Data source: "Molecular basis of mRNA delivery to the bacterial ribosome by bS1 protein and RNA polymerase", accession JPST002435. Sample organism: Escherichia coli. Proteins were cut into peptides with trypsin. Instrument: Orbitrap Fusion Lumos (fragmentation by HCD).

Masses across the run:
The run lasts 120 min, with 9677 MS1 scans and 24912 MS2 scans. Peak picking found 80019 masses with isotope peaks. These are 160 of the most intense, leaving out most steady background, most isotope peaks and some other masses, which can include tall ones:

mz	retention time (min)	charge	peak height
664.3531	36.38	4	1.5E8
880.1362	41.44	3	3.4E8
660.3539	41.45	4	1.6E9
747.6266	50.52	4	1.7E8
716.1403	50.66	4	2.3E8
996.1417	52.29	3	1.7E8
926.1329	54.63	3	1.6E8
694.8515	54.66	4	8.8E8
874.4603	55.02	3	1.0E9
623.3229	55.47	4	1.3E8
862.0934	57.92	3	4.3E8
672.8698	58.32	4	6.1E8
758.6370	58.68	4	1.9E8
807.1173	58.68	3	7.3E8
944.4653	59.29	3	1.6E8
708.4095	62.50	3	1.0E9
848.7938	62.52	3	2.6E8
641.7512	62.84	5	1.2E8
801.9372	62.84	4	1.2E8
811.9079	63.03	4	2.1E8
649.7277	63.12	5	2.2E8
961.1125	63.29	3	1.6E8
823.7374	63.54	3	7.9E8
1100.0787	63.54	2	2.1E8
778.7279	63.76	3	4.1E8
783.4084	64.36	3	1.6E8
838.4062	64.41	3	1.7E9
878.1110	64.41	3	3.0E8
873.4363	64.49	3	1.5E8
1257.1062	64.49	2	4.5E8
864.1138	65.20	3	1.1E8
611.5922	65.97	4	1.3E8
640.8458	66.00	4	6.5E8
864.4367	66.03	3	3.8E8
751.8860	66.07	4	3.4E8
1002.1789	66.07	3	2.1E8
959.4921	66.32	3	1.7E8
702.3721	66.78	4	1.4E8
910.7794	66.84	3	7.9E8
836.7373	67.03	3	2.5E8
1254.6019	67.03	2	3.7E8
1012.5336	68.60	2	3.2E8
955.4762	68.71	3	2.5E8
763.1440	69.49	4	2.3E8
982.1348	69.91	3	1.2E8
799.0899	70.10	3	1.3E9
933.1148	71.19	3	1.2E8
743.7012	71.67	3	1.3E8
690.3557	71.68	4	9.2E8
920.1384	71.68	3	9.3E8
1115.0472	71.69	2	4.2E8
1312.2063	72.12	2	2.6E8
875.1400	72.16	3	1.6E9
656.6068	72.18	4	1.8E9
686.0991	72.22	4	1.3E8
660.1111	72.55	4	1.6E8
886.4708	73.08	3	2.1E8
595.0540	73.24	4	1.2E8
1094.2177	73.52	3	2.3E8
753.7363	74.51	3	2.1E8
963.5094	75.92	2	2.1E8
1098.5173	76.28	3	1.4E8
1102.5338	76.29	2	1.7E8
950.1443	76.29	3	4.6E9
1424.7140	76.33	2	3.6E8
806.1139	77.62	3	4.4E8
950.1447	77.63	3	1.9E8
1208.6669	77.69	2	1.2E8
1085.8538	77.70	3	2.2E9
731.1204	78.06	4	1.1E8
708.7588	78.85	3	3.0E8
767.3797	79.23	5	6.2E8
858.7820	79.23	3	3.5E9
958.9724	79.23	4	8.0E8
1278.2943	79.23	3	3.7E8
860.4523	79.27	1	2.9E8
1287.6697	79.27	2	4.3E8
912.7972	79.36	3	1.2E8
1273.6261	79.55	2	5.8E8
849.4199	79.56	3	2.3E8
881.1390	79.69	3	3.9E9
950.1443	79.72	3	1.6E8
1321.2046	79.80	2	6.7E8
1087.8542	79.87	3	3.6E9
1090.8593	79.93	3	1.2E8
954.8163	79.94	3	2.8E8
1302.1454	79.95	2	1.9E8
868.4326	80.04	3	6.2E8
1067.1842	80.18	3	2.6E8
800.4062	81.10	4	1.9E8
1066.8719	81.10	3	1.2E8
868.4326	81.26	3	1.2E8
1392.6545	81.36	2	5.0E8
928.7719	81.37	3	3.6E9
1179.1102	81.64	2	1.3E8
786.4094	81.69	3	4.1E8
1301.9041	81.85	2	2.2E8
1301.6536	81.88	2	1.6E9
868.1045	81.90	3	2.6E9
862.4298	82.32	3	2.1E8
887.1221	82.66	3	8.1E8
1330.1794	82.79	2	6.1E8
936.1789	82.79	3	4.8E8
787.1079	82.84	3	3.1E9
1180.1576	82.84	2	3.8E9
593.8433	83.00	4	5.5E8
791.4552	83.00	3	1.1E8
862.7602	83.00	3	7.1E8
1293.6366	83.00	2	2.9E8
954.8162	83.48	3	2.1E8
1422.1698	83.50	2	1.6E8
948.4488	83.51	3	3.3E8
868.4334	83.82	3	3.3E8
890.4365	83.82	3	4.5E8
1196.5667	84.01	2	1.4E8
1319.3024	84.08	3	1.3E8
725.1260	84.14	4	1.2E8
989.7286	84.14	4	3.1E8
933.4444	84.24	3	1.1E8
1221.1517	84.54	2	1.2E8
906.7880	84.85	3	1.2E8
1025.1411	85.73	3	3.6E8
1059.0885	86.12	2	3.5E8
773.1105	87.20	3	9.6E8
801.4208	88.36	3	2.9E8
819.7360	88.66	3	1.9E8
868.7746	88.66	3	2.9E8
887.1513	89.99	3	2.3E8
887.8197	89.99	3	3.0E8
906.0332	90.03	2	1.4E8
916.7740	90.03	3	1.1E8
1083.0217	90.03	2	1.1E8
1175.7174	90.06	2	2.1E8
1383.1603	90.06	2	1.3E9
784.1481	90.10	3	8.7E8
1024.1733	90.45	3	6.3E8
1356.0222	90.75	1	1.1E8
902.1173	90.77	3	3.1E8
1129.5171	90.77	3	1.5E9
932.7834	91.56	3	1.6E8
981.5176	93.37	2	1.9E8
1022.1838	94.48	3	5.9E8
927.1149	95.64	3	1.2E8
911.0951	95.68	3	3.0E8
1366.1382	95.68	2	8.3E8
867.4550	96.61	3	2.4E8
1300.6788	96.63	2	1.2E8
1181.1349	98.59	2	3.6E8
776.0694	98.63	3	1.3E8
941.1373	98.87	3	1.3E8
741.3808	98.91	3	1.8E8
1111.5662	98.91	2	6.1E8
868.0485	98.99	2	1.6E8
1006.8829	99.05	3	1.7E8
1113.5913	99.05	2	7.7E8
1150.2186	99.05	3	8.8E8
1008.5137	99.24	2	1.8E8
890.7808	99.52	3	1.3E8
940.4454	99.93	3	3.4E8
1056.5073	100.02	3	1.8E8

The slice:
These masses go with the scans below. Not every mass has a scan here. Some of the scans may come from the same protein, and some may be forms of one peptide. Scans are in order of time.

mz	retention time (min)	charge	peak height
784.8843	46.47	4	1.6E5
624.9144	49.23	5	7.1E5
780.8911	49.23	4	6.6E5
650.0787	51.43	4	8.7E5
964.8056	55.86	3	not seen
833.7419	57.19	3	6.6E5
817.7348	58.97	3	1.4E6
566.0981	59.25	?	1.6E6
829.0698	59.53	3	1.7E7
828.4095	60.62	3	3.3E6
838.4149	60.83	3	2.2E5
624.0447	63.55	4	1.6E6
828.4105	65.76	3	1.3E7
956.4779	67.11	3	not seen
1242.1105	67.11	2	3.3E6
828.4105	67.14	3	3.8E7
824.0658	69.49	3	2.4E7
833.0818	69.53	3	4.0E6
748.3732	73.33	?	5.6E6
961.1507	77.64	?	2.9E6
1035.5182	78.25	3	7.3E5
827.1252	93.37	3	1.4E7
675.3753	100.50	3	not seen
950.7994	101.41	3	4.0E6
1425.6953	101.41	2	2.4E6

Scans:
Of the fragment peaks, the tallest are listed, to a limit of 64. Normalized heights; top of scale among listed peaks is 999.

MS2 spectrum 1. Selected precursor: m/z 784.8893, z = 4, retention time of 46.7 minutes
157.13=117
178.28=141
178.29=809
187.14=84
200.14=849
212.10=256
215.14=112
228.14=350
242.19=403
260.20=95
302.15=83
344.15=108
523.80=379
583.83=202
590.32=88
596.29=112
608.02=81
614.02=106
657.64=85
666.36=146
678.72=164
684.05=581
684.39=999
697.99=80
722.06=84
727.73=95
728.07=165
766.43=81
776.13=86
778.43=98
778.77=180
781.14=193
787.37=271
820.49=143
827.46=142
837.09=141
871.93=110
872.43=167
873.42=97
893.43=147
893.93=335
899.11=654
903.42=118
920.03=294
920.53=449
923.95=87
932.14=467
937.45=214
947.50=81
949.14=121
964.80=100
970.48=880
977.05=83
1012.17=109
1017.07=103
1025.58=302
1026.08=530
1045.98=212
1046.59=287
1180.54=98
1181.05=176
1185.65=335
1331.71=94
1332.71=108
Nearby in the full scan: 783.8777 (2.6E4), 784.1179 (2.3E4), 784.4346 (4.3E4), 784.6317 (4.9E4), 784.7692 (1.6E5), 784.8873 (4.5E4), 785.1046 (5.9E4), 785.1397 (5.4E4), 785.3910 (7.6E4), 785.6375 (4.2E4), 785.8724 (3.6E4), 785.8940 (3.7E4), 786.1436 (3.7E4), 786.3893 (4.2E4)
Proposed peptide: TKM[+15.9949]YKNIVDGNHQMEPGMPESFNVLLK
Conf.: 30%
Could also be: TKMYKNIVDGNHQM[+15.9949]EPGMPESFNVLLK (confidence 25%)
The peaks do not settle the modification site.
From: DNA-directed RNA polymerase subunit beta (rpoB, P0A8V4), if the peptide is right
Identified fragments for the leading candidate: 187.14 (y3 2+), 242.19 (y2-H2O), 260.20 (y2), 523.80 (y9 2+), 666.36 (y12 2+), 820.49 (y7), 903.42 (b15 2+), 1045.98 (b18 2+), 1046.59 (y9), 1331.71 (y12), 1332.71 (y12 M+1)

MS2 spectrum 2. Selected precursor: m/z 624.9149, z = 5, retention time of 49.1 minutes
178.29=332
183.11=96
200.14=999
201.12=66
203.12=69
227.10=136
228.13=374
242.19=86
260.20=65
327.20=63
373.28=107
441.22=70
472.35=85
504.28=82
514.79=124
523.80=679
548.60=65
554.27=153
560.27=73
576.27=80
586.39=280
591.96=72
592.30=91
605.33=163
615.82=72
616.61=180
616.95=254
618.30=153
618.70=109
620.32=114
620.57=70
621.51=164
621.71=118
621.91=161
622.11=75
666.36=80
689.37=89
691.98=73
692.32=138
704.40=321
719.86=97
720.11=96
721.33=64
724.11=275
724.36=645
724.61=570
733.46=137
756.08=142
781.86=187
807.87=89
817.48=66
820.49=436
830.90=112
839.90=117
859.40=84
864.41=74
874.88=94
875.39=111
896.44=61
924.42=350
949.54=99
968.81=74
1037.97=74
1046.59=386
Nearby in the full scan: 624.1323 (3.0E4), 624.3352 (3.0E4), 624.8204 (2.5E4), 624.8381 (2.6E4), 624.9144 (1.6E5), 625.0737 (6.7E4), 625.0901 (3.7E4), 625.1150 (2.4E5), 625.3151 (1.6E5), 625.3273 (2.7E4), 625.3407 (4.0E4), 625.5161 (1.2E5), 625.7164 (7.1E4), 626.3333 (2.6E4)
Proposed peptide: TKMYKNIVDGNHQMEPGMPESFNVLLK
Conf.: 90%
Could also be: none found
From: DNA-directed RNA polymerase subunit beta (rpoB, P0A8V4)
Identified fragments: 242.19 (y2-H2O), 260.20 (y2), 327.20 (NIV internal), 373.28 (y3), 472.35 (y4), 514.79 (y9-H2O 2+), 523.80 (y9 2+), 554.27 (b14 3+), 586.39 (y5), 621.51 (parent-NH3 5+), 621.71 (parent-NH3 5+ M+1), 621.91 (parent-NH3 5+ M+2), 622.11 (parent-NH3 5+ M+3), 666.36 (y12 2+), 692.32 (b18 3+), 733.46 (y6), 820.49 (y7), 830.90 (b14 2+), 949.54 (y8), 1046.59 (y9)

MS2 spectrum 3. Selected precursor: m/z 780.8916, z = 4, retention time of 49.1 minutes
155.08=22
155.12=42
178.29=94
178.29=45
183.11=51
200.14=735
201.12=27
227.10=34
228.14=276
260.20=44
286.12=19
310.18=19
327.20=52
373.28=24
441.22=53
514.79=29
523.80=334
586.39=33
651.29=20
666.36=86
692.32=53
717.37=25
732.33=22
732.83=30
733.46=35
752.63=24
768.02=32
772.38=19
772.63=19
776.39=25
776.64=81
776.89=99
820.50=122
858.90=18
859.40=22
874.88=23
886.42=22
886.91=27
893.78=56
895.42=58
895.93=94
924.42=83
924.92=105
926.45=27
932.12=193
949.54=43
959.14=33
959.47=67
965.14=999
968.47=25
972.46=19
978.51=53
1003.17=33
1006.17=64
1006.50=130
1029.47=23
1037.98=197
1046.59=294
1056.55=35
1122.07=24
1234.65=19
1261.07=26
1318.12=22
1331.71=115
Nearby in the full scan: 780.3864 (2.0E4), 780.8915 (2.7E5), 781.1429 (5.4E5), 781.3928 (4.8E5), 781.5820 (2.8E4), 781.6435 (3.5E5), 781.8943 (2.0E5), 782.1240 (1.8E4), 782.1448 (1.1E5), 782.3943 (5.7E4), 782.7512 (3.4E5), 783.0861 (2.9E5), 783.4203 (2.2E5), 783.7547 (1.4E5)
Same neutral mass as scan 2, in a different charge state and at about the same time. Shared peaks include scan 2's y3, y5, y6, y7, y8, y9, y9 2+ and y12 2+.
Proposed peptide: TKMYKNIVDGNHQMEPGMPESFNVLLK
Conf.: 90%
Could also be: none found
From: DNA-directed RNA polymerase subunit beta (rpoB, P0A8V4)
Identified fragments: 260.20 (y2), 286.12 (PGM internal), 327.20 (NIV internal), 373.28 (y3), 514.79 (y9-H2O 2+), 523.80 (y9 2+), 586.39 (y5), 666.36 (y12 2+), 692.32 (b18 3+), 733.46 (y6), 776.39 (parent-H2O 4+), 776.64 (parent-NH3 4+), 776.89 (parent-NH3 4+ M+1), 820.50 (y7), 886.42 (b15-H2O 2+), 886.91 (b15-NH3 2+), 895.42 (b15 2+), 895.93 (b15 2+ M+1), 949.54 (y8), 972.46 (b17 2+), 1029.47 (b18-NH3 2+), 1037.98 (b18 2+), 1046.59 (y9), 1234.65 (y11), 1331.71 (y12)

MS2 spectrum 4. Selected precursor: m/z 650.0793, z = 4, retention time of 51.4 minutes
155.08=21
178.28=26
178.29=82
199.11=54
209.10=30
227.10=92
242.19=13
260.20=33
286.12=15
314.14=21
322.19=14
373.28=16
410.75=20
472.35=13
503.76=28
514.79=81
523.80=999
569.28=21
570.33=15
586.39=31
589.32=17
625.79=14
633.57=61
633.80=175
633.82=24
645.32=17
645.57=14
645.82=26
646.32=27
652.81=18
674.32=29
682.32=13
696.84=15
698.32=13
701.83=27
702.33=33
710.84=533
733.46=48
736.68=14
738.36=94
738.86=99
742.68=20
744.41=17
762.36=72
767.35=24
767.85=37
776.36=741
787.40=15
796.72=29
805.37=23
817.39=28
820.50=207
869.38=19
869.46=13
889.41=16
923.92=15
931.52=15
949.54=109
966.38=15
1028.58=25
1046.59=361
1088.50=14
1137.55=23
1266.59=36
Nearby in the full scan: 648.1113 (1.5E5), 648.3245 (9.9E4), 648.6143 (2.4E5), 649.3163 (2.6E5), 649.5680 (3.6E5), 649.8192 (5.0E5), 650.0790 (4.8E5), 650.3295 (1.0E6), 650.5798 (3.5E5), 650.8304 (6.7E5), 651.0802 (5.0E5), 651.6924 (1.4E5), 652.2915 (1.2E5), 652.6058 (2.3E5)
Against scan 3, this peptide measures about 523.25 Da lighter. Shared peaks include scan 3's y2, y3, y5, y6, y7, y8, y9 and y9 2+. Moved by the same mass, divided by the ion's charge: that scan's b15 2+ to 633.80 (b11 2+ here), b17 2+ to 710.84 (b13 2+ here), b18 2+ to 776.36 (b14 2+ here).
Proposed peptide: KNIVDGNHQMEPGMPESFNVLLK
Conf.: 99%
Could also be: none found
From: DNA-directed RNA polymerase subunit beta (rpoB, P0A8V4)
Identified fragments: 155.08 (PG internal), 199.11 (EP-CO internal), 227.10 (EP internal), 242.19 (y2-H2O), 260.20 (y2), 286.12 (PGM internal), 314.14 (PES internal), 373.28 (y3), 410.75 (y7 2+), 472.35 (y4), 503.76 (b9 2+), 514.79 (y9-H2O 2+), 523.80 (y9 2+), 569.28 (b10 2+), 570.33 (b5), 586.39 (y5), 589.32 (y10 2+), 633.80 (b11 2+), 645.57 (parent-H2O 4+), 645.82 (parent-NH3 4+), 674.32 (PESFNV internal), 682.32 (b12 2+), 701.83 (b13-H2O 2+), 702.33 (b13-NH3 2+), 710.84 (b13 2+), 733.46 (y6), 767.35 (b14-H2O 2+), 767.85 (b14-NH3 2+), 776.36 (b14 2+), 787.40 (y14-H2O 2+), 820.50 (y7), 889.41 (b16 2+), 923.92 (b17-H2O 2+), 931.52 (y8-H2O), 949.54 (y8), 1028.58 (y9-H2O), 1046.59 (y9), 1137.55 (b10), 1266.59 (b11)

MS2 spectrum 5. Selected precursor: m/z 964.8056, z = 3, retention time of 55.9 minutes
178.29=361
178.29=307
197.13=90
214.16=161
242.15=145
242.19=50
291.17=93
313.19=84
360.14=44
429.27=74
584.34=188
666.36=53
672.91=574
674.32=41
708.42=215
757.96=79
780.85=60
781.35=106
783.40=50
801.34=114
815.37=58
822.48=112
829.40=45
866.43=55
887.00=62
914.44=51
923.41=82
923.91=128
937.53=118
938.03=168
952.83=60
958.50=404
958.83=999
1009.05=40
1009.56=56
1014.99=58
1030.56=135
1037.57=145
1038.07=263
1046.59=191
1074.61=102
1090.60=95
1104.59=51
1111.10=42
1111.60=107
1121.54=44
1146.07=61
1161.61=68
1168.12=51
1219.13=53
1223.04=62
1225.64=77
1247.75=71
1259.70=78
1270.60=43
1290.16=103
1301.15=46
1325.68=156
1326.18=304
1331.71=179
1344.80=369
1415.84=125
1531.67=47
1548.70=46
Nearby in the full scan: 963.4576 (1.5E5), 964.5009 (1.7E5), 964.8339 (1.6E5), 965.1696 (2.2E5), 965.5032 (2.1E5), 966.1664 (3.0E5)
Proposed peptide: MYKNIVDGNHQMEPGMPESFNVLLK selected as M+1
Conf.: 45%
Could also be: none found
From: DNA-directed RNA polymerase subunit beta (rpoB, P0A8V4), if the peptide is right
Identified fragments: 242.19 (y2-H2O), 666.36 (y12 2+), 780.85 (b13 2+), 781.35 (b13 2+ M+1), 866.43 (y23 3+), 923.41 (b16 2+), 923.91 (b16 2+ M+1), 1046.59 (y9), 1121.54 (y20 2+), 1331.71 (y12)

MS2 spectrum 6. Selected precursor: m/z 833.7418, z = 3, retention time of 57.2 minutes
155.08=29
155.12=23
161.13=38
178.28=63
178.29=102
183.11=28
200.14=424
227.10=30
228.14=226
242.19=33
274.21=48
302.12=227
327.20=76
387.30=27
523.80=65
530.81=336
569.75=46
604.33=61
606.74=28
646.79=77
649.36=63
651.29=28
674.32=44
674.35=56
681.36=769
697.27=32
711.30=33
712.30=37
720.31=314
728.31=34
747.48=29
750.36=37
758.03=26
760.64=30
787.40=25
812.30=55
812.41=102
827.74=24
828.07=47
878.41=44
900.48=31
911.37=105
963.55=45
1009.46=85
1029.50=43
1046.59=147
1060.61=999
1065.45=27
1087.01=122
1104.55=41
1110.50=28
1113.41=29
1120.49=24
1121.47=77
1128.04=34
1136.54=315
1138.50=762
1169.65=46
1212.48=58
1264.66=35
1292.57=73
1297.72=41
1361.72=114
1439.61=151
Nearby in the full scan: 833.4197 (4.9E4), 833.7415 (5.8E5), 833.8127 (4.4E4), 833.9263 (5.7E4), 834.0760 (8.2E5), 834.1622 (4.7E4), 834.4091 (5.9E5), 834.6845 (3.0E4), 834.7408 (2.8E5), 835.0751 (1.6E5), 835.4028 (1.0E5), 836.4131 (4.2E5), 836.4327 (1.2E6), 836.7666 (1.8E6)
Proposed peptide: unidentified

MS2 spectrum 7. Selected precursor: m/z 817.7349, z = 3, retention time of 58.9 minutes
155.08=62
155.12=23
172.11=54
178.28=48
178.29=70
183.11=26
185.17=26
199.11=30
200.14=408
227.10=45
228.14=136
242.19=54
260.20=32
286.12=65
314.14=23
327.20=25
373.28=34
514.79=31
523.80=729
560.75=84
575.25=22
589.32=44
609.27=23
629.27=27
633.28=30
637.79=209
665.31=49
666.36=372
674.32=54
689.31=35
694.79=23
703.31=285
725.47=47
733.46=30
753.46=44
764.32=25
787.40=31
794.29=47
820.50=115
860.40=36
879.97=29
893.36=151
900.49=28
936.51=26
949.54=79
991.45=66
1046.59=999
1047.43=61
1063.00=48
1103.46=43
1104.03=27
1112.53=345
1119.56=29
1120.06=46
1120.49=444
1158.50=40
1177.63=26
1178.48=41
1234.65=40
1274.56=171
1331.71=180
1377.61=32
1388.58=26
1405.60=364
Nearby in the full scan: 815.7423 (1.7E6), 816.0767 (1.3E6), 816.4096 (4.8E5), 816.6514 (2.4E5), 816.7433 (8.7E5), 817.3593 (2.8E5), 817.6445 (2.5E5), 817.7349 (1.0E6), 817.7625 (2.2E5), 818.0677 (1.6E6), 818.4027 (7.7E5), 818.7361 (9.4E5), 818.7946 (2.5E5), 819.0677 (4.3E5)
Against scan 4, the neutral mass is about 146.11 Da lighter. Shared peaks include that scan's y2, y3, y6, y7, y8, y9, y9 2+ and y10 2+. Moved by the same mass, divided by the ion's charge: that scan's b10 to 991.45 (b9 here), b11 to 1120.49 (b10 here), b11 2+ to 560.75 (b10 2+ here), b12 2+ to 609.27 (b11 2+ here), b13 2+ to 637.79 (b12 2+ here).
Proposed peptide: NIVD[-18.0106]GNHQMEPGMPESFNVLLK
Conf.: 80%
Could also be: none found
From: DNA-directed RNA polymerase subunit beta (rpoB, P0A8V4), if the peptide is right
Identified fragments: 155.08 (PG internal), 199.11 (EP-CO internal), 200.14 (a2), 227.10 (EP internal), 228.14 (b2), 242.19 (y2-H2O), 260.20 (y2), 286.12 (PGM internal), 314.14 (PES internal), 327.20 (b3), 373.28 (y3), 514.79 (y9-H2O 2+), 523.80 (y9 2+), 560.75 (b10 2+), 575.25 (PESFN internal), 589.32 (y10 2+), 609.27 (b11 2+), 629.27 (b12-NH3 2+), 637.79 (b12 2+), 666.36 (y12 2+), 674.32 (PESFNV internal), 694.79 (b13-NH3 2+), 703.31 (b13 2+), 733.46 (y6), 787.40 (y14-H2O 2+), 820.50 (y7), 860.40 (b8), 949.54 (y8), 991.45 (b9), 1046.59 (y9), 1063.00 (y19 2+), 1103.46 (b10-NH3), 1104.03 (y20-NH3 2+), 1112.53 (y20 2+), 1120.49 (b10), 1177.63 (y10), 1234.65 (y11), 1274.56 (b12), 1331.71 (y12), 1377.61 (a13), 1388.58 (b13-NH3), 1405.60 (b13)

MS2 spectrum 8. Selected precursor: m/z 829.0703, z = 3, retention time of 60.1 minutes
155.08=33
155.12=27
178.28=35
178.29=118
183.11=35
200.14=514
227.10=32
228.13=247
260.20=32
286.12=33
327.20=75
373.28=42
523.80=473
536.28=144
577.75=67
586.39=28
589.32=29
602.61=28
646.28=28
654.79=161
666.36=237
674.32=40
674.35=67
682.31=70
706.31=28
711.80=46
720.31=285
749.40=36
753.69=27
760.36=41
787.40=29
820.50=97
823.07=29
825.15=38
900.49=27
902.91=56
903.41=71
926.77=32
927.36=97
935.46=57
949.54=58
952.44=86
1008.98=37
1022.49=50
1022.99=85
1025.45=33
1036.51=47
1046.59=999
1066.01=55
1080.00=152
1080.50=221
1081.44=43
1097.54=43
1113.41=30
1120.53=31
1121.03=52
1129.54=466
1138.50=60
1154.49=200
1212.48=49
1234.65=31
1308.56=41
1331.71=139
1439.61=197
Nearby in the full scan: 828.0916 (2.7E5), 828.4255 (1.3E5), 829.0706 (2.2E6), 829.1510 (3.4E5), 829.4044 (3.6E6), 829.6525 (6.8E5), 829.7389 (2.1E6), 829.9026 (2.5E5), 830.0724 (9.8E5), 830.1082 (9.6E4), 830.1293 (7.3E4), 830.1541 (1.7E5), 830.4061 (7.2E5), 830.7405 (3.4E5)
Against scan 4, this peptide measures about 112.10 Da lighter. The peaks in common include scan 4's y2, y3, y5, y7, y8, y9, y9 2+ and y10 2+. Moved by the same mass, divided by the ion's charge: that scan's b10 to 1025.45 (b9 here), b11 to 1154.49 (b10 here), b11 2+ to 577.75 (b10 2+ here), b13 2+ to 654.79 (b12 2+ here), b14 2+ to 720.31 (b13 2+ here).
Proposed peptide: NIVDGNHQM[+15.9949]EPGMPESFNVLLK
Conf.: 99%
Could also be: none found
From: DNA-directed RNA polymerase subunit beta (rpoB, P0A8V4)
Identified fragments: 155.08 (PG internal), 200.14 (a2), 227.10 (EP internal), 228.13 (b2), 260.20 (y2), 286.12 (PGM internal), 327.20 (b3), 373.28 (y3), 523.80 (y9 2+), 577.75 (b10 2+), 586.39 (y5), 589.32 (y10 2+), 646.28 (b12-NH3 2+), 654.79 (b12 2+), 666.36 (y12 2+), 674.32 (PESFNV internal), 711.80 (b13-NH3 2+), 720.31 (b13 2+), 820.50 (y7), 823.07 (parent-H2O 3+), 949.54 (y8), 1022.49 (y18 2+), 1022.99 (y18 2+ M+1), 1025.45 (b9), 1046.59 (y9), 1080.00 (y19 2+), 1080.50 (y19 2+ M+1), 1097.54 (y20-CH4SO 2+), 1120.53 (y20-H2O 2+), 1121.03 (y20-NH3 2+), 1129.54 (y20 2+), 1154.49 (b10), 1234.65 (y11), 1308.56 (b12), 1331.71 (y12), 1439.61 (b13)

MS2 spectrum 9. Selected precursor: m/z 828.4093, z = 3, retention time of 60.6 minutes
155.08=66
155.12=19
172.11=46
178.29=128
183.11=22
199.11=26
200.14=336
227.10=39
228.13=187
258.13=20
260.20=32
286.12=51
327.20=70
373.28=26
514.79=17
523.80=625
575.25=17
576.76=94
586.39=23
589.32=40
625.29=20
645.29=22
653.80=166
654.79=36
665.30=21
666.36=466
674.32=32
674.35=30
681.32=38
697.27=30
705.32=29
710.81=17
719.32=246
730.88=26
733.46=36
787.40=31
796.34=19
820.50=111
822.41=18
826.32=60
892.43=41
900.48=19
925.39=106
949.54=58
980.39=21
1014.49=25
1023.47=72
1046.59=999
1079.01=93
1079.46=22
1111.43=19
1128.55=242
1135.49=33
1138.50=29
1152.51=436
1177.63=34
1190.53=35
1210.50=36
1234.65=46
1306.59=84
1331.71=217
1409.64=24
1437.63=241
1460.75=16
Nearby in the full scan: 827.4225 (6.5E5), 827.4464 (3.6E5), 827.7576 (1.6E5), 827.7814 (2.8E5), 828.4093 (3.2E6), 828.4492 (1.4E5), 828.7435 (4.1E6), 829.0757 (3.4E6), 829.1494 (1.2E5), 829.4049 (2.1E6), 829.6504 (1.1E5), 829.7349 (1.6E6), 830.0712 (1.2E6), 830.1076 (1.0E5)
Proposed peptide: unidentified

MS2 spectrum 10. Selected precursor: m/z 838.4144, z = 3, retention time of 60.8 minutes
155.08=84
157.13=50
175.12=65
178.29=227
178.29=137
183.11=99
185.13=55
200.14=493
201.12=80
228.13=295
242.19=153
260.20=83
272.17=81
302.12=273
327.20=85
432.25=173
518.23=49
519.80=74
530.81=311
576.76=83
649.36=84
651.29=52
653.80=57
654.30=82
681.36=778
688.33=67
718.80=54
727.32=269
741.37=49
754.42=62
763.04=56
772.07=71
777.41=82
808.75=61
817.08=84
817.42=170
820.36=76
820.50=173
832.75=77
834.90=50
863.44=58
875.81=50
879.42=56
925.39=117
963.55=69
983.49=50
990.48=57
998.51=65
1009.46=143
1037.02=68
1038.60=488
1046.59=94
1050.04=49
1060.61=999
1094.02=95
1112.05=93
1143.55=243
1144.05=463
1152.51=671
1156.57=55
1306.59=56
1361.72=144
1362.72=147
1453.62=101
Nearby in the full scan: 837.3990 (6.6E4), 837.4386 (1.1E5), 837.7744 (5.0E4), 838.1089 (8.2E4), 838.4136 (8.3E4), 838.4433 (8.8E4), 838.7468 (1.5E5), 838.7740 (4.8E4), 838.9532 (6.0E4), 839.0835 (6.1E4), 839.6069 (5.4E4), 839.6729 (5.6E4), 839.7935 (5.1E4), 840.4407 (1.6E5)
Proposed peptide: NIVDGNHQME[+14.0157]PGM[+15.9949]PE[+14.0157]SFNVLLK
Conf.: 40%
Could also be: none found
From: DNA-directed RNA polymerase subunit beta (rpoB, P0A8V4), if the peptide is right
Identified fragments: 155.08 (PG internal), 200.14 (a2), 228.13 (b2), 242.19 (y2-H2O), 260.20 (y2), 302.12 (PGM[+15.9949] internal), 327.20 (b3), 530.81 (y9 2+), 576.76 (b10 2+), 649.36 (y12-CH4SO 2+), 653.80 (b12 2+), 654.30 (b12 2+ M+1), 681.36 (y12 2+), 688.33 (PE[+14.0157]SFNV internal), 718.80 (b13-NH3 2+), 727.32 (b13 2+), 817.08 (parent-CH4SO 3+), 817.42 (parent-CH4SO 3+ M+1), 820.50 (y7), 963.55 (y8), 1009.46 (b9), 1060.61 (y9), 1094.02 (y19 2+), 1143.55 (y20 2+), 1144.05 (y20 2+ M+1), 1152.51 (b10), 1306.59 (b12), 1361.72 (y12), 1362.72 (y12 M+1), 1453.62 (b13)

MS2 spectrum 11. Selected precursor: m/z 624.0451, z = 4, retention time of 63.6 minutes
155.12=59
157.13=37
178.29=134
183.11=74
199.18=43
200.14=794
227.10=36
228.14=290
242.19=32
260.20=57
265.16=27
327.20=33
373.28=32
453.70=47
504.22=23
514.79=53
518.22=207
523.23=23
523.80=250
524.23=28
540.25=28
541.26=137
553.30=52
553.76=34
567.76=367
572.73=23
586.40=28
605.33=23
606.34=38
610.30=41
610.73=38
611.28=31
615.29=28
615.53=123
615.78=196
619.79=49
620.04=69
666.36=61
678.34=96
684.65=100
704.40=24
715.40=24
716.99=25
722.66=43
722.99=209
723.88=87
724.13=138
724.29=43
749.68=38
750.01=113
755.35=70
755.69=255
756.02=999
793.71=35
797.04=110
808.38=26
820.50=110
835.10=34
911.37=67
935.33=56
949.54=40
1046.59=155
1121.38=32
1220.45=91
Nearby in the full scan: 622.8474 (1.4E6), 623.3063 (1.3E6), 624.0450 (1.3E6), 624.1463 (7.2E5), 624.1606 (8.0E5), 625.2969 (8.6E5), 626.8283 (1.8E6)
Against scan 8, the neutral mass is about 7.96 Da heavier. Recurring here: that scan's y2, y3, y5, y7, y8, y9, y9 2+ and y12 2+. Shifted by that mass, divided by the ion's charge: scan 8's b13 2+ to 724.29.
Proposed peptide: NIVDGNHQMEPGMPESFNVLLK plus an aluminium ion in place of three protons (+23.958 Da), site not determined
Conf.: 90%
Could also be: none found
From: DNA-directed RNA polymerase subunit beta (rpoB, P0A8V4)
Identified fragments: 200.14 (a2), 227.10 (PE internal), 228.14 (b2), 242.19 (y2-H2O), 260.20 (y2), 327.20 (b3), 373.28 (y3), 514.79 (y9-H2O 2+), 523.80 (y9 2+), 572.73 (b10-H2O 2+), 586.40 (y5), 619.79 (parent-NH3 4+), 620.04 (parent-NH3 4+ M+1), 666.36 (y12 2+), 684.65 (y18 3+), 722.99 (y19 3+), 724.29 (b13 2+), 756.02 (y20 3+), 793.71 (y21 3+), 808.38 (y14 2+), 820.50 (y7), 949.54 (y8), 1046.59 (y9)

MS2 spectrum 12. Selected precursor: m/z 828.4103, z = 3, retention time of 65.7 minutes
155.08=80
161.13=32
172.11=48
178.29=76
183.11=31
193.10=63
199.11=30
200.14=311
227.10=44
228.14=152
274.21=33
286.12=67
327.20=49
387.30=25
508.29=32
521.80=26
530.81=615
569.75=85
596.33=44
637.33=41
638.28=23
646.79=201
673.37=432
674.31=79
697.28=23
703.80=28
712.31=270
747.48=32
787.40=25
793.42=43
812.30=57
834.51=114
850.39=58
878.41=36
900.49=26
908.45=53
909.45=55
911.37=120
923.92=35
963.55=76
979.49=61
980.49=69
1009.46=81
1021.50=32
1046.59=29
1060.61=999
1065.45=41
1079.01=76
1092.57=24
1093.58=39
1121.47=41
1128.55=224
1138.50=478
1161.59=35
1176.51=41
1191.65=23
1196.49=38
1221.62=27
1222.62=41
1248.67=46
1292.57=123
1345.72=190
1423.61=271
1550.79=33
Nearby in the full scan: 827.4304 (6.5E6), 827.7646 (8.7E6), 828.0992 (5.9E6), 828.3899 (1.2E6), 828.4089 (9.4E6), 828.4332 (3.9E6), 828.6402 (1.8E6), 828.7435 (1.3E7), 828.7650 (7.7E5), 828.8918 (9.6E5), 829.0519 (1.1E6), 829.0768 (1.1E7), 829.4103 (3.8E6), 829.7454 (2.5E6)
Proposed peptide: not identified

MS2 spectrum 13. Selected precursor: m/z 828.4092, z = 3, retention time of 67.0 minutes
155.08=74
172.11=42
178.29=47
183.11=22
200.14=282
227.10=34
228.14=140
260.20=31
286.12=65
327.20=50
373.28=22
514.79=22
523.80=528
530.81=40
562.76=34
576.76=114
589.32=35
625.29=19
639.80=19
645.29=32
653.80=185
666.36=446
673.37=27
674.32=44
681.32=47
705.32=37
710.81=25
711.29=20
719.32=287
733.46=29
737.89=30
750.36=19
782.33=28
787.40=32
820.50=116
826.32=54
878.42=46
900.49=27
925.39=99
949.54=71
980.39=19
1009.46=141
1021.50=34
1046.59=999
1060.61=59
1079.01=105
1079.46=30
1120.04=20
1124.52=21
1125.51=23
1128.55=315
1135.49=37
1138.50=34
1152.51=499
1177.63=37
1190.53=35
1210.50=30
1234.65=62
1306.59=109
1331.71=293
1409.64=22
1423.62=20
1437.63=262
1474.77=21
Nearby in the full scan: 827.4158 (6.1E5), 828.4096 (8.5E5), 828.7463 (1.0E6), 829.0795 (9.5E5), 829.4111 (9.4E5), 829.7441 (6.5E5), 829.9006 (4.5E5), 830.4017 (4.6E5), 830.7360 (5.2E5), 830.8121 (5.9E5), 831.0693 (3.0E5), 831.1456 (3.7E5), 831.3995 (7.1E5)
Compared with scan 8, the neutral mass is about 1.98 Da lighter. Shared peaks include scan 8's y7, y8, y9, y9 2+, y10 2+, y11, y12 and y12 2+. Moved by the same mass, divided by the ion's charge: scan 8's b10 to 1152.51, b10 2+ to 576.76, b12 to 1306.59, b12 2+ to 653.80, b13 to 1437.63.
Proposed peptide: NIVDGNHQME[+14.0157]PGMPESFNVLLK
Conf.: 90%
Could also be: none found
From: DNA-directed RNA polymerase subunit beta (rpoB, P0A8V4)
Identified fragments: 155.08 (PG internal), 200.14 (a2), 227.10 (PE internal), 228.14 (b2), 260.20 (y2), 286.12 (PGM internal), 327.20 (b3), 373.28 (y3), 514.79 (y9-H2O 2+), 523.80 (y9 2+), 576.76 (b10 2+), 589.32 (y10 2+), 625.29 (b11 2+), 645.29 (b12-NH3 2+), 653.80 (b12 2+), 666.36 (y12 2+), 674.32 (PESFNV internal), 710.81 (b13-NH3 2+), 719.32 (b13 2+), 733.46 (y6), 737.89 (y13 2+), 750.36 (b7), 820.50 (y7), 878.42 (b8), 949.54 (y8), 1009.46 (b9), 1021.50 (y18 2+), 1046.59 (y9), 1079.01 (y19 2+), 1120.04 (y20-NH3 2+), 1124.52 (a10), 1128.55 (y20 2+), 1135.49 (b10-NH3), 1152.51 (b10), 1177.63 (y10), 1234.65 (y11), 1306.59 (b12), 1331.71 (y12), 1409.64 (a13), 1437.63 (b13), 1474.77 (y13)

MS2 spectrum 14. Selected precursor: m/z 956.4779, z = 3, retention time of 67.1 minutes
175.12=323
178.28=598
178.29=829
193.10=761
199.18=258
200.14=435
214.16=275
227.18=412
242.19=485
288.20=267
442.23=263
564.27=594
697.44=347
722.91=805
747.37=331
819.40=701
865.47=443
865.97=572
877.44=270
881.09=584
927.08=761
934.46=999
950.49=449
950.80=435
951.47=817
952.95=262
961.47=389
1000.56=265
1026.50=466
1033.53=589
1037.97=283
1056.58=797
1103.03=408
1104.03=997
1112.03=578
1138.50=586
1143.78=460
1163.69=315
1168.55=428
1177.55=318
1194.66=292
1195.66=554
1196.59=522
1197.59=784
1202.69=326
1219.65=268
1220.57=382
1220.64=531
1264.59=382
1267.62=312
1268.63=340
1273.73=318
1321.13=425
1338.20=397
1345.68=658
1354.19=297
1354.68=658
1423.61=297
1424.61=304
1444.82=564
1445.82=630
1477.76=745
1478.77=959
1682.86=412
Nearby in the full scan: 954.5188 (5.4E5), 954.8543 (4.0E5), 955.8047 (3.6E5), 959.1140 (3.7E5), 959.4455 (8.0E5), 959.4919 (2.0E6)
Proposed peptide: NIVDGNHQMEPGMPESFNVLLKEIR
Conf.: 60%
Could also be: none found
From: DNA-directed RNA polymerase subunit beta (rpoB, P0A8V4), if the peptide is right
Identified fragments: 175.12 (y1), 200.14 (a2), 288.20 (y2), 442.23 (b4), 722.91 (y12 2+), 865.47 (y15 2+), 865.97 (y15 2+ M+1), 950.80 (parent-NH3 3+), 1138.50 (b10), 1423.61 (b13), 1424.61 (b13 M+1), 1444.82 (y12), 1445.82 (y12 M+1)

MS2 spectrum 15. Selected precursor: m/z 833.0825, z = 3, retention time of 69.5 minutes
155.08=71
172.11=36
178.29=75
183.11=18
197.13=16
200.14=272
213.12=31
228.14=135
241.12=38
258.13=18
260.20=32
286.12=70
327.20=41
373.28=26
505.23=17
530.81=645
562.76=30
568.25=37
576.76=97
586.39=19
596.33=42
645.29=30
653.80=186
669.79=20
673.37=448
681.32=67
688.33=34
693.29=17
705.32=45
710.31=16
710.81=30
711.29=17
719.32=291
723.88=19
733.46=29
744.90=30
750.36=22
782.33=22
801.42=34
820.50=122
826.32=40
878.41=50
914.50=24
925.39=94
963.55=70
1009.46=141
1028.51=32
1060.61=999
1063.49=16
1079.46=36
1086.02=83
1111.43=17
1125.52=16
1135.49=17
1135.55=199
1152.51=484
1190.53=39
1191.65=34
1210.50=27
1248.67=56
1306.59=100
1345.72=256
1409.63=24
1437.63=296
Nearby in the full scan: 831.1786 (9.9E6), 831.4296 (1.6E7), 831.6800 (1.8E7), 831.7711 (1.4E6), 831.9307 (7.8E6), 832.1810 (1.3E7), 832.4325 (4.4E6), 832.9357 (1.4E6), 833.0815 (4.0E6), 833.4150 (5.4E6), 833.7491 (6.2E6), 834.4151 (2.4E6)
Against scan 13, this peptide measures about 14.02 Da heavier. Shared peaks include that scan's b12, b12 2+, b13, b13 2+, y2, y3, y6 and y7. Shifted by that mass, divided by the ion's charge: scan 13's y8 to 963.55, y9 to 1060.61, y9 2+ to 530.81, y10 to 1191.65, y10 2+ to 596.33.
Proposed peptide: NIVDGNHQME[+14.0157]PGMPE[+14.0157]SFNVLLK
Conf.: 90%
Could also be: none found
From: DNA-directed RNA polymerase subunit beta (rpoB, P0A8V4)
Identified fragments: 155.08 (PG internal), 200.14 (a2), 213.12 (E[+14.0157]P-CO internal), 228.14 (b2), 241.12 (E[+14.0157]P internal), 260.20 (y2), 286.12 (PGM internal), 327.20 (b3), 373.28 (y3), 505.23 (b9 2+), 530.81 (y9 2+), 568.25 (b10-NH3 2+), 576.76 (b10 2+), 586.39 (y5), 596.33 (y10 2+), 645.29 (b12-NH3 2+), 653.80 (b12 2+), 673.37 (y12 2+), 688.33 (PE[+14.0157]SFNV internal), 710.31 (b13-H2O 2+), 710.81 (b13-NH3 2+), 719.32 (b13 2+), 733.46 (y6), 744.90 (y13 2+), 750.36 (b7), 801.42 (y14-H2O 2+), 820.50 (y7), 878.41 (b8), 963.55 (y8), 1009.46 (b9), 1028.51 (y18 2+), 1060.61 (y9), 1086.02 (y19 2+), 1135.49 (b10-NH3), 1135.55 (y20 2+), 1152.51 (b10), 1191.65 (y10), 1248.67 (y11), 1306.59 (b12), 1345.72 (y12), 1409.63 (a13), 1437.63 (b13)

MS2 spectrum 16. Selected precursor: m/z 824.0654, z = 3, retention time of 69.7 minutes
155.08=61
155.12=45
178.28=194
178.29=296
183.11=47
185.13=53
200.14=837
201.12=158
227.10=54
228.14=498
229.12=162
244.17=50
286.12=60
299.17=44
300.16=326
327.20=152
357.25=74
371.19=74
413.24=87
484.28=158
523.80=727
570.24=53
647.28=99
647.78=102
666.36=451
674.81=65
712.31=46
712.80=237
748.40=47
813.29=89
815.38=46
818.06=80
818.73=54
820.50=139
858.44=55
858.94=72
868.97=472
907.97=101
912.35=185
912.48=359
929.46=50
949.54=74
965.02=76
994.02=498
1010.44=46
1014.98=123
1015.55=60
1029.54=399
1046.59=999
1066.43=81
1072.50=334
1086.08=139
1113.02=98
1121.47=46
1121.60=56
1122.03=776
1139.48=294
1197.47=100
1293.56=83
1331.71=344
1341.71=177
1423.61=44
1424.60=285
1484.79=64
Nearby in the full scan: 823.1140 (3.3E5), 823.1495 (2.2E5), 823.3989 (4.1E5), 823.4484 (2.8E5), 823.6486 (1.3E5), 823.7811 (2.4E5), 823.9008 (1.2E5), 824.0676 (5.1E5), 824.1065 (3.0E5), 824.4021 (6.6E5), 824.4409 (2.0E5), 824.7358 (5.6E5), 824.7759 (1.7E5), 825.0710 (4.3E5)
Proposed peptide: NIVDGN[+0.9840]HQMEPGMPESFNVLLK
Conf.: 50%
Could also be: NIVDGNHQ[+0.9840]MEPGMPESFNVLLK (confidence 35%)
The peaks do not settle the modification site.
From: DNA-directed RNA polymerase subunit beta (rpoB, P0A8V4)
Identified fragments for the leading candidate: 155.08 (PG internal), 200.14 (a2), 227.10 (EP internal), 228.14 (b2), 286.12 (PGM internal), 327.20 (b3), 523.80 (y9 2+), 570.24 (b10 2+), 647.28 (b12 2+), 647.78 (b12 2+ M+1), 666.36 (y12 2+), 712.80 (b13 2+), 818.06 (parent-H2O 3+), 820.50 (y7), 949.54 (y8), 1010.44 (b9), 1014.98 (y18 2+), 1046.59 (y9), 1072.50 (y19 2+), 1113.02 (y20-H2O 2+), 1121.47 (b10-H2O), 1122.03 (y20 2+), 1139.48 (b10), 1293.56 (b12), 1331.71 (y12), 1424.60 (b13)

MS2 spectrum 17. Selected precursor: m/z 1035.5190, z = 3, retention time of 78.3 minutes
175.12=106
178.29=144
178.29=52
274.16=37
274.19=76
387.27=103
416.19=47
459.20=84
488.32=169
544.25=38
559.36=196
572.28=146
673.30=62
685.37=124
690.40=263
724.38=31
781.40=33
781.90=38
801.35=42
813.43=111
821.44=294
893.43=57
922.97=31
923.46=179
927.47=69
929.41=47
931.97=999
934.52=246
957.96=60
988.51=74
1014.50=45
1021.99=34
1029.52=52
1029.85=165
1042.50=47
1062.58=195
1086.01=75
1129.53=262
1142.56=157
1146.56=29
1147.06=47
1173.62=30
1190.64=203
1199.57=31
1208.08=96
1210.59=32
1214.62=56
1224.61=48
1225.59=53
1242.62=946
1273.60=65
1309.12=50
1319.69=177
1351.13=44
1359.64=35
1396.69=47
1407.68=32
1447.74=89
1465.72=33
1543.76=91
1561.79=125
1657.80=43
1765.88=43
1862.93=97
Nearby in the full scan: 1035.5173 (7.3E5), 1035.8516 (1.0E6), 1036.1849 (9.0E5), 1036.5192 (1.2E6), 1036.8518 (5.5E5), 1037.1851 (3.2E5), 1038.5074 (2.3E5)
Proposed peptide: HSAYILQNSDLPGFNQEQQLMMATLVR
Conf.: 99%
Could also be: none found
From: Exopolyphosphatase (ppx, P0AFL8)
Identified fragments: 175.12 (y1), 274.19 (y2), 387.27 (y3), 416.19 (PGFN internal), 459.20 (b4), 488.32 (y4), 544.25 (PGFNQ internal), 559.36 (y5), 572.28 (b5), 673.30 (PGFNQE internal), 685.37 (b6), 690.40 (y6), 724.38 (y12 2+), 781.40 (y13 2+), 781.90 (y13 2+ M+1), 813.43 (b7), 821.44 (y7), 893.43 (b16 2+), 922.97 (y16-H2O 2+), 923.46 (y16-NH3 2+), 927.47 (b8), 931.97 (y16 2+), 934.52 (y8), 957.96 (b17 2+), 988.51 (y17 2+), 1014.50 (b9), 1021.99 (b18 2+), 1029.52 (parent-H2O 3+), 1029.85 (parent-NH3 3+), 1062.58 (y9), 1086.01 (b19 2+), 1129.53 (b10), 1142.56 (b20 2+), 1146.56 (y20 2+), 1147.06 (y20 2+ M+1), 1173.62 (y10-NH3), 1190.64 (y10), 1199.57 (b21-NH3 2+), 1208.08 (b21 2+), 1210.59 (y21 2+), 1214.62 (a11), 1224.61 (b11-H2O), 1225.59 (b11-NH3), 1242.62 (b11), 1273.60 (b22 2+), 1309.12 (b23 2+), 1319.69 (y11), 1351.13 (b24-NH3 2+), 1359.64 (b24 2+), 1396.69 (b13), 1407.68 (b25-NH3 2+), 1447.74 (y12), 1465.72 (b26 2+), 1543.76 (b14), 1561.79 (y13), 1657.80 (b15), 1765.88 (y15), 1862.93 (y16)

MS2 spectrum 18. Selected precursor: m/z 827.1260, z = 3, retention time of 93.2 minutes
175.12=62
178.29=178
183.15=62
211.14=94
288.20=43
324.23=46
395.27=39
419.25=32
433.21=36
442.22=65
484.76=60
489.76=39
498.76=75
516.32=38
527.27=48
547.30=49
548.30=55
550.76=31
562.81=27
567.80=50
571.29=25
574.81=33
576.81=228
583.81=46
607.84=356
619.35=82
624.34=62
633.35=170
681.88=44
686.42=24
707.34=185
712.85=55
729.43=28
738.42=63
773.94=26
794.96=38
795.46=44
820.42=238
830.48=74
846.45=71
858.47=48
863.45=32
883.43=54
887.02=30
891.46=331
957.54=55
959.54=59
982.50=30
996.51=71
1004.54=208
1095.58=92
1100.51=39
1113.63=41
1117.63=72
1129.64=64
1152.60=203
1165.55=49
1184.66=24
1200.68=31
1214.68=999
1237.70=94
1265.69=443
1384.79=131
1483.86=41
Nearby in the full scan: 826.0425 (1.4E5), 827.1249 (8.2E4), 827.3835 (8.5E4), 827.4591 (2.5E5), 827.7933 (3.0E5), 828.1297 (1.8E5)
Proposed peptide: LEGRDPNTLVGLPLIALC[+57.0215]QMLR
Conf.: 99%
Could also be: none found
From: 7-methyl-GTP pyrophosphatase (yceF, P58626)
Identified fragments: 175.12 (y1), 183.15 (LP-CO internal), 211.14 (LP internal), 288.20 (y2), 324.23 (LPL internal), 395.27 (PLIA internal), 419.25 (y3), 433.21 (b8-H2O 2+), 442.22 (b8 2+), 489.76 (b9-H2O 2+), 498.76 (b9 2+), 547.30 (y4), 548.30 (b10 2+), 567.80 (b11-H2O 2+), 571.29 (b5), 576.81 (b11 2+), 607.84 (y10 2+), 624.34 (b12-H2O 2+), 633.35 (b12 2+), 681.88 (b13 2+), 707.34 (y5), 738.42 (b14 2+), 794.96 (b15 2+), 795.46 (b15 2+ M+1), 820.42 (y6), 830.48 (b16 2+), 883.43 (b8), 887.02 (b17 2+), 891.46 (y7), 996.51 (b9), 1004.54 (y8), 1095.58 (b10), 1117.63 (y9), 1152.60 (b11), 1214.68 (y10), 1237.70 (a12), 1265.69 (b12), 1384.79 (y12), 1483.86 (y13)

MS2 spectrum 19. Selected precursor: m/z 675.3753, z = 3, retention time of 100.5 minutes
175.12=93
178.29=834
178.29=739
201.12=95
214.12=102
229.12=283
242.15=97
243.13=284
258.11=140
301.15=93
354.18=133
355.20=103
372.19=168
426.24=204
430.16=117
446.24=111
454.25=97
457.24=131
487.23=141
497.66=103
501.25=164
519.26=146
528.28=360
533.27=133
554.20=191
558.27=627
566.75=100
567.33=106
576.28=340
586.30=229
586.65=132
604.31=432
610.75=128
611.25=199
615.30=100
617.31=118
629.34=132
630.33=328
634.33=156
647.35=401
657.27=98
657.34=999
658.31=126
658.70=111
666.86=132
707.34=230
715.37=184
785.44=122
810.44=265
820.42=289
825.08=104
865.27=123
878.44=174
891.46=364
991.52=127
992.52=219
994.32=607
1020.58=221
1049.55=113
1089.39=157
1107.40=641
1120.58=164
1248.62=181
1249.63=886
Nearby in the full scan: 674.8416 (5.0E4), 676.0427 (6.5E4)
Compared with scan 18, the neutral mass is about 455.25 Da lighter. Recurring here: that scan's y1, y5, y6 and y7. Moved by the same mass: scan 18's b12 to 810.44 (b8 here).
Proposed peptide: DPNTLVGLPLIALC[+57.0215]QMLR
Conf.: 90%
Could also be: none found
From: 7-methyl-GTP pyrophosphatase (yceF, P58626)
Identified fragments: 175.12 (y1), 707.34 (y5), 810.44 (b8), 820.42 (y6), 891.46 (y7), 1020.58 (b10)

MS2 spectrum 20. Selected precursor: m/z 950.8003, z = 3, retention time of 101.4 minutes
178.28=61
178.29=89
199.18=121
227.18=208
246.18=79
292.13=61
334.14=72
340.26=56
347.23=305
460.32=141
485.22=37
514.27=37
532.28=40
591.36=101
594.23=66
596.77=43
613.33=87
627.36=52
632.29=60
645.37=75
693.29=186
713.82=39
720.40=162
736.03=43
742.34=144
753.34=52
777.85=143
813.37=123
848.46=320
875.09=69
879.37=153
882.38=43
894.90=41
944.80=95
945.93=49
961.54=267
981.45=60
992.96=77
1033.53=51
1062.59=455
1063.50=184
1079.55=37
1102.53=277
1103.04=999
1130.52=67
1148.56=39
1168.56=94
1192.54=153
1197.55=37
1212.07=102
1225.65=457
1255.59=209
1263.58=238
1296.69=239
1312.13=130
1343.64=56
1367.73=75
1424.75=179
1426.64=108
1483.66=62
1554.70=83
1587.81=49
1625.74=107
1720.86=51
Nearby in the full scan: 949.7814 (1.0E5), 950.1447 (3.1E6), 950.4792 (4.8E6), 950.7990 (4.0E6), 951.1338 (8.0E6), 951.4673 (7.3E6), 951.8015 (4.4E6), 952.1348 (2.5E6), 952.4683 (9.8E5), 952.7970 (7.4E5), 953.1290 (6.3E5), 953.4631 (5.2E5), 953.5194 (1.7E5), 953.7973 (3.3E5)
Proposed peptide: FGEMEVWALEAYGAAYTLQEMLTVK
Conf.: 99%
Could also be: none found
From: DNA-directed RNA polymerase subunit beta (rpoB, P0A8V4)
Identified fragments: 246.18 (y2), 292.13 (AYG internal), 334.14 (b3), 347.23 (y3), 460.32 (y4), 591.36 (y5), 594.23 (b5), 613.33 (y10 2+), 693.29 (b6), 720.40 (y6), 848.46 (y7), 879.37 (b7), 944.80 (parent-H2O 3+), 961.54 (y8), 1062.59 (y9), 1063.50 (b9), 1079.55 (y19 2+), 1192.54 (b10), 1225.65 (y10), 1263.58 (b11), 1296.69 (y11), 1343.64 (y24-NH3 2+), 1367.73 (y12), 1424.75 (y13), 1426.64 (b12), 1483.66 (b13), 1554.70 (b14), 1587.81 (y14), 1625.74 (b15)
Likely co-fragmented peptide: ILLSSMPGC[+57.0215]AVTEVEIDGVLHEYSTK/3 at m/z 950.15, with 227.18 (b2), 340.26 (b3), 645.37 (b6), 1033.53 (y9), 1148.56 (y10)

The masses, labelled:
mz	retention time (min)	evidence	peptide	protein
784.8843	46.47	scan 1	TKM[+15.9949]YKNIVDGNHQMEPGMPESFNVLLK (only a guess)	rpoB, if the peptide is right
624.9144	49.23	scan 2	TKMYKNIVDGNHQMEPGMPESFNVLLK	rpoB
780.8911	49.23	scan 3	TKMYKNIVDGNHQMEPGMPESFNVLLK	rpoB
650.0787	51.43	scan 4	KNIVDGNHQMEPGMPESFNVLLK	rpoB
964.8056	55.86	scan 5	MYKNIVDGNHQMEPGMPESFNVLLK selected as M+1 (only a guess)	rpoB, if the peptide is right
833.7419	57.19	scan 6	unknown	-
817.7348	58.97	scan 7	NIVD[-18.0106]GNHQMEPGMPESFNVLLK (uncertain)	rpoB, if the peptide is right
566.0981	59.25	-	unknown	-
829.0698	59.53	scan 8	NIVDGNHQM[+15.9949]EPGMPESFNVLLK	rpoB
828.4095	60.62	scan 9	unknown	-
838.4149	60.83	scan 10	NIVDGNHQME[+14.0157]PGM[+15.9949]PE[+14.0157]SFNVLLK (only a guess)	rpoB, if the peptide is right
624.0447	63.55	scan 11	NIVDGNHQMEPGMPESFNVLLK and an aluminium ion in place of three protons (+23.958 Da), position not fixed by the fragments	rpoB
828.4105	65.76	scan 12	unknown	-
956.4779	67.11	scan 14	NIVDGNHQMEPGMPESFNVLLKEIR (uncertain)	rpoB, if the peptide is right
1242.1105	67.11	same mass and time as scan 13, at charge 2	NIVDGNHQME[+14.0157]PGMPESFNVLLK	rpoB
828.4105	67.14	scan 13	NIVDGNHQME[+14.0157]PGMPESFNVLLK	rpoB
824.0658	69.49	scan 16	NIVDGN[+0.9840]HQMEPGMPESFNVLLK (site uncertain)	rpoB
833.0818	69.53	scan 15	NIVDGNHQME[+14.0157]PGMPE[+14.0157]SFNVLLK	rpoB
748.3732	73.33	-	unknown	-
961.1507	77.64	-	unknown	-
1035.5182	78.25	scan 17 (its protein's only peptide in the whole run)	HSAYILQNSDLPGFNQEQQLMMATLVR	ppx (rests on one peptide)
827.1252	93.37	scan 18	LEGRDPNTLVGLPLIALC[+57.0215]QMLR	yceF
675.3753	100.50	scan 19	DPNTLVGLPLIALC[+57.0215]QMLR	yceF
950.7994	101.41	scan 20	FGEMEVWALEAYGAAYTLQEMLTVK	rpoB
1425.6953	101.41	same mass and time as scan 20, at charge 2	FGEMEVWALEAYGAAYTLQEMLTVK	rpoB

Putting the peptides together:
- Scans 2, 3, 4, 8, 11, 13, 15, 16 and 20: 4 peptides of DNA-directed RNA polymerase subunit beta (rpoB, P0A8V4). These scans cover residues 1270-1294 and 1302-1328 of its 1342 residues. Scans 1, 5, 7, 10 and 14 may belong here too.
- Scans 18 and 19: 2 peptides of 7-methyl-GTP pyrophosphatase (yceF, P58626). These scans cover residues 164-185 of its 194 residues.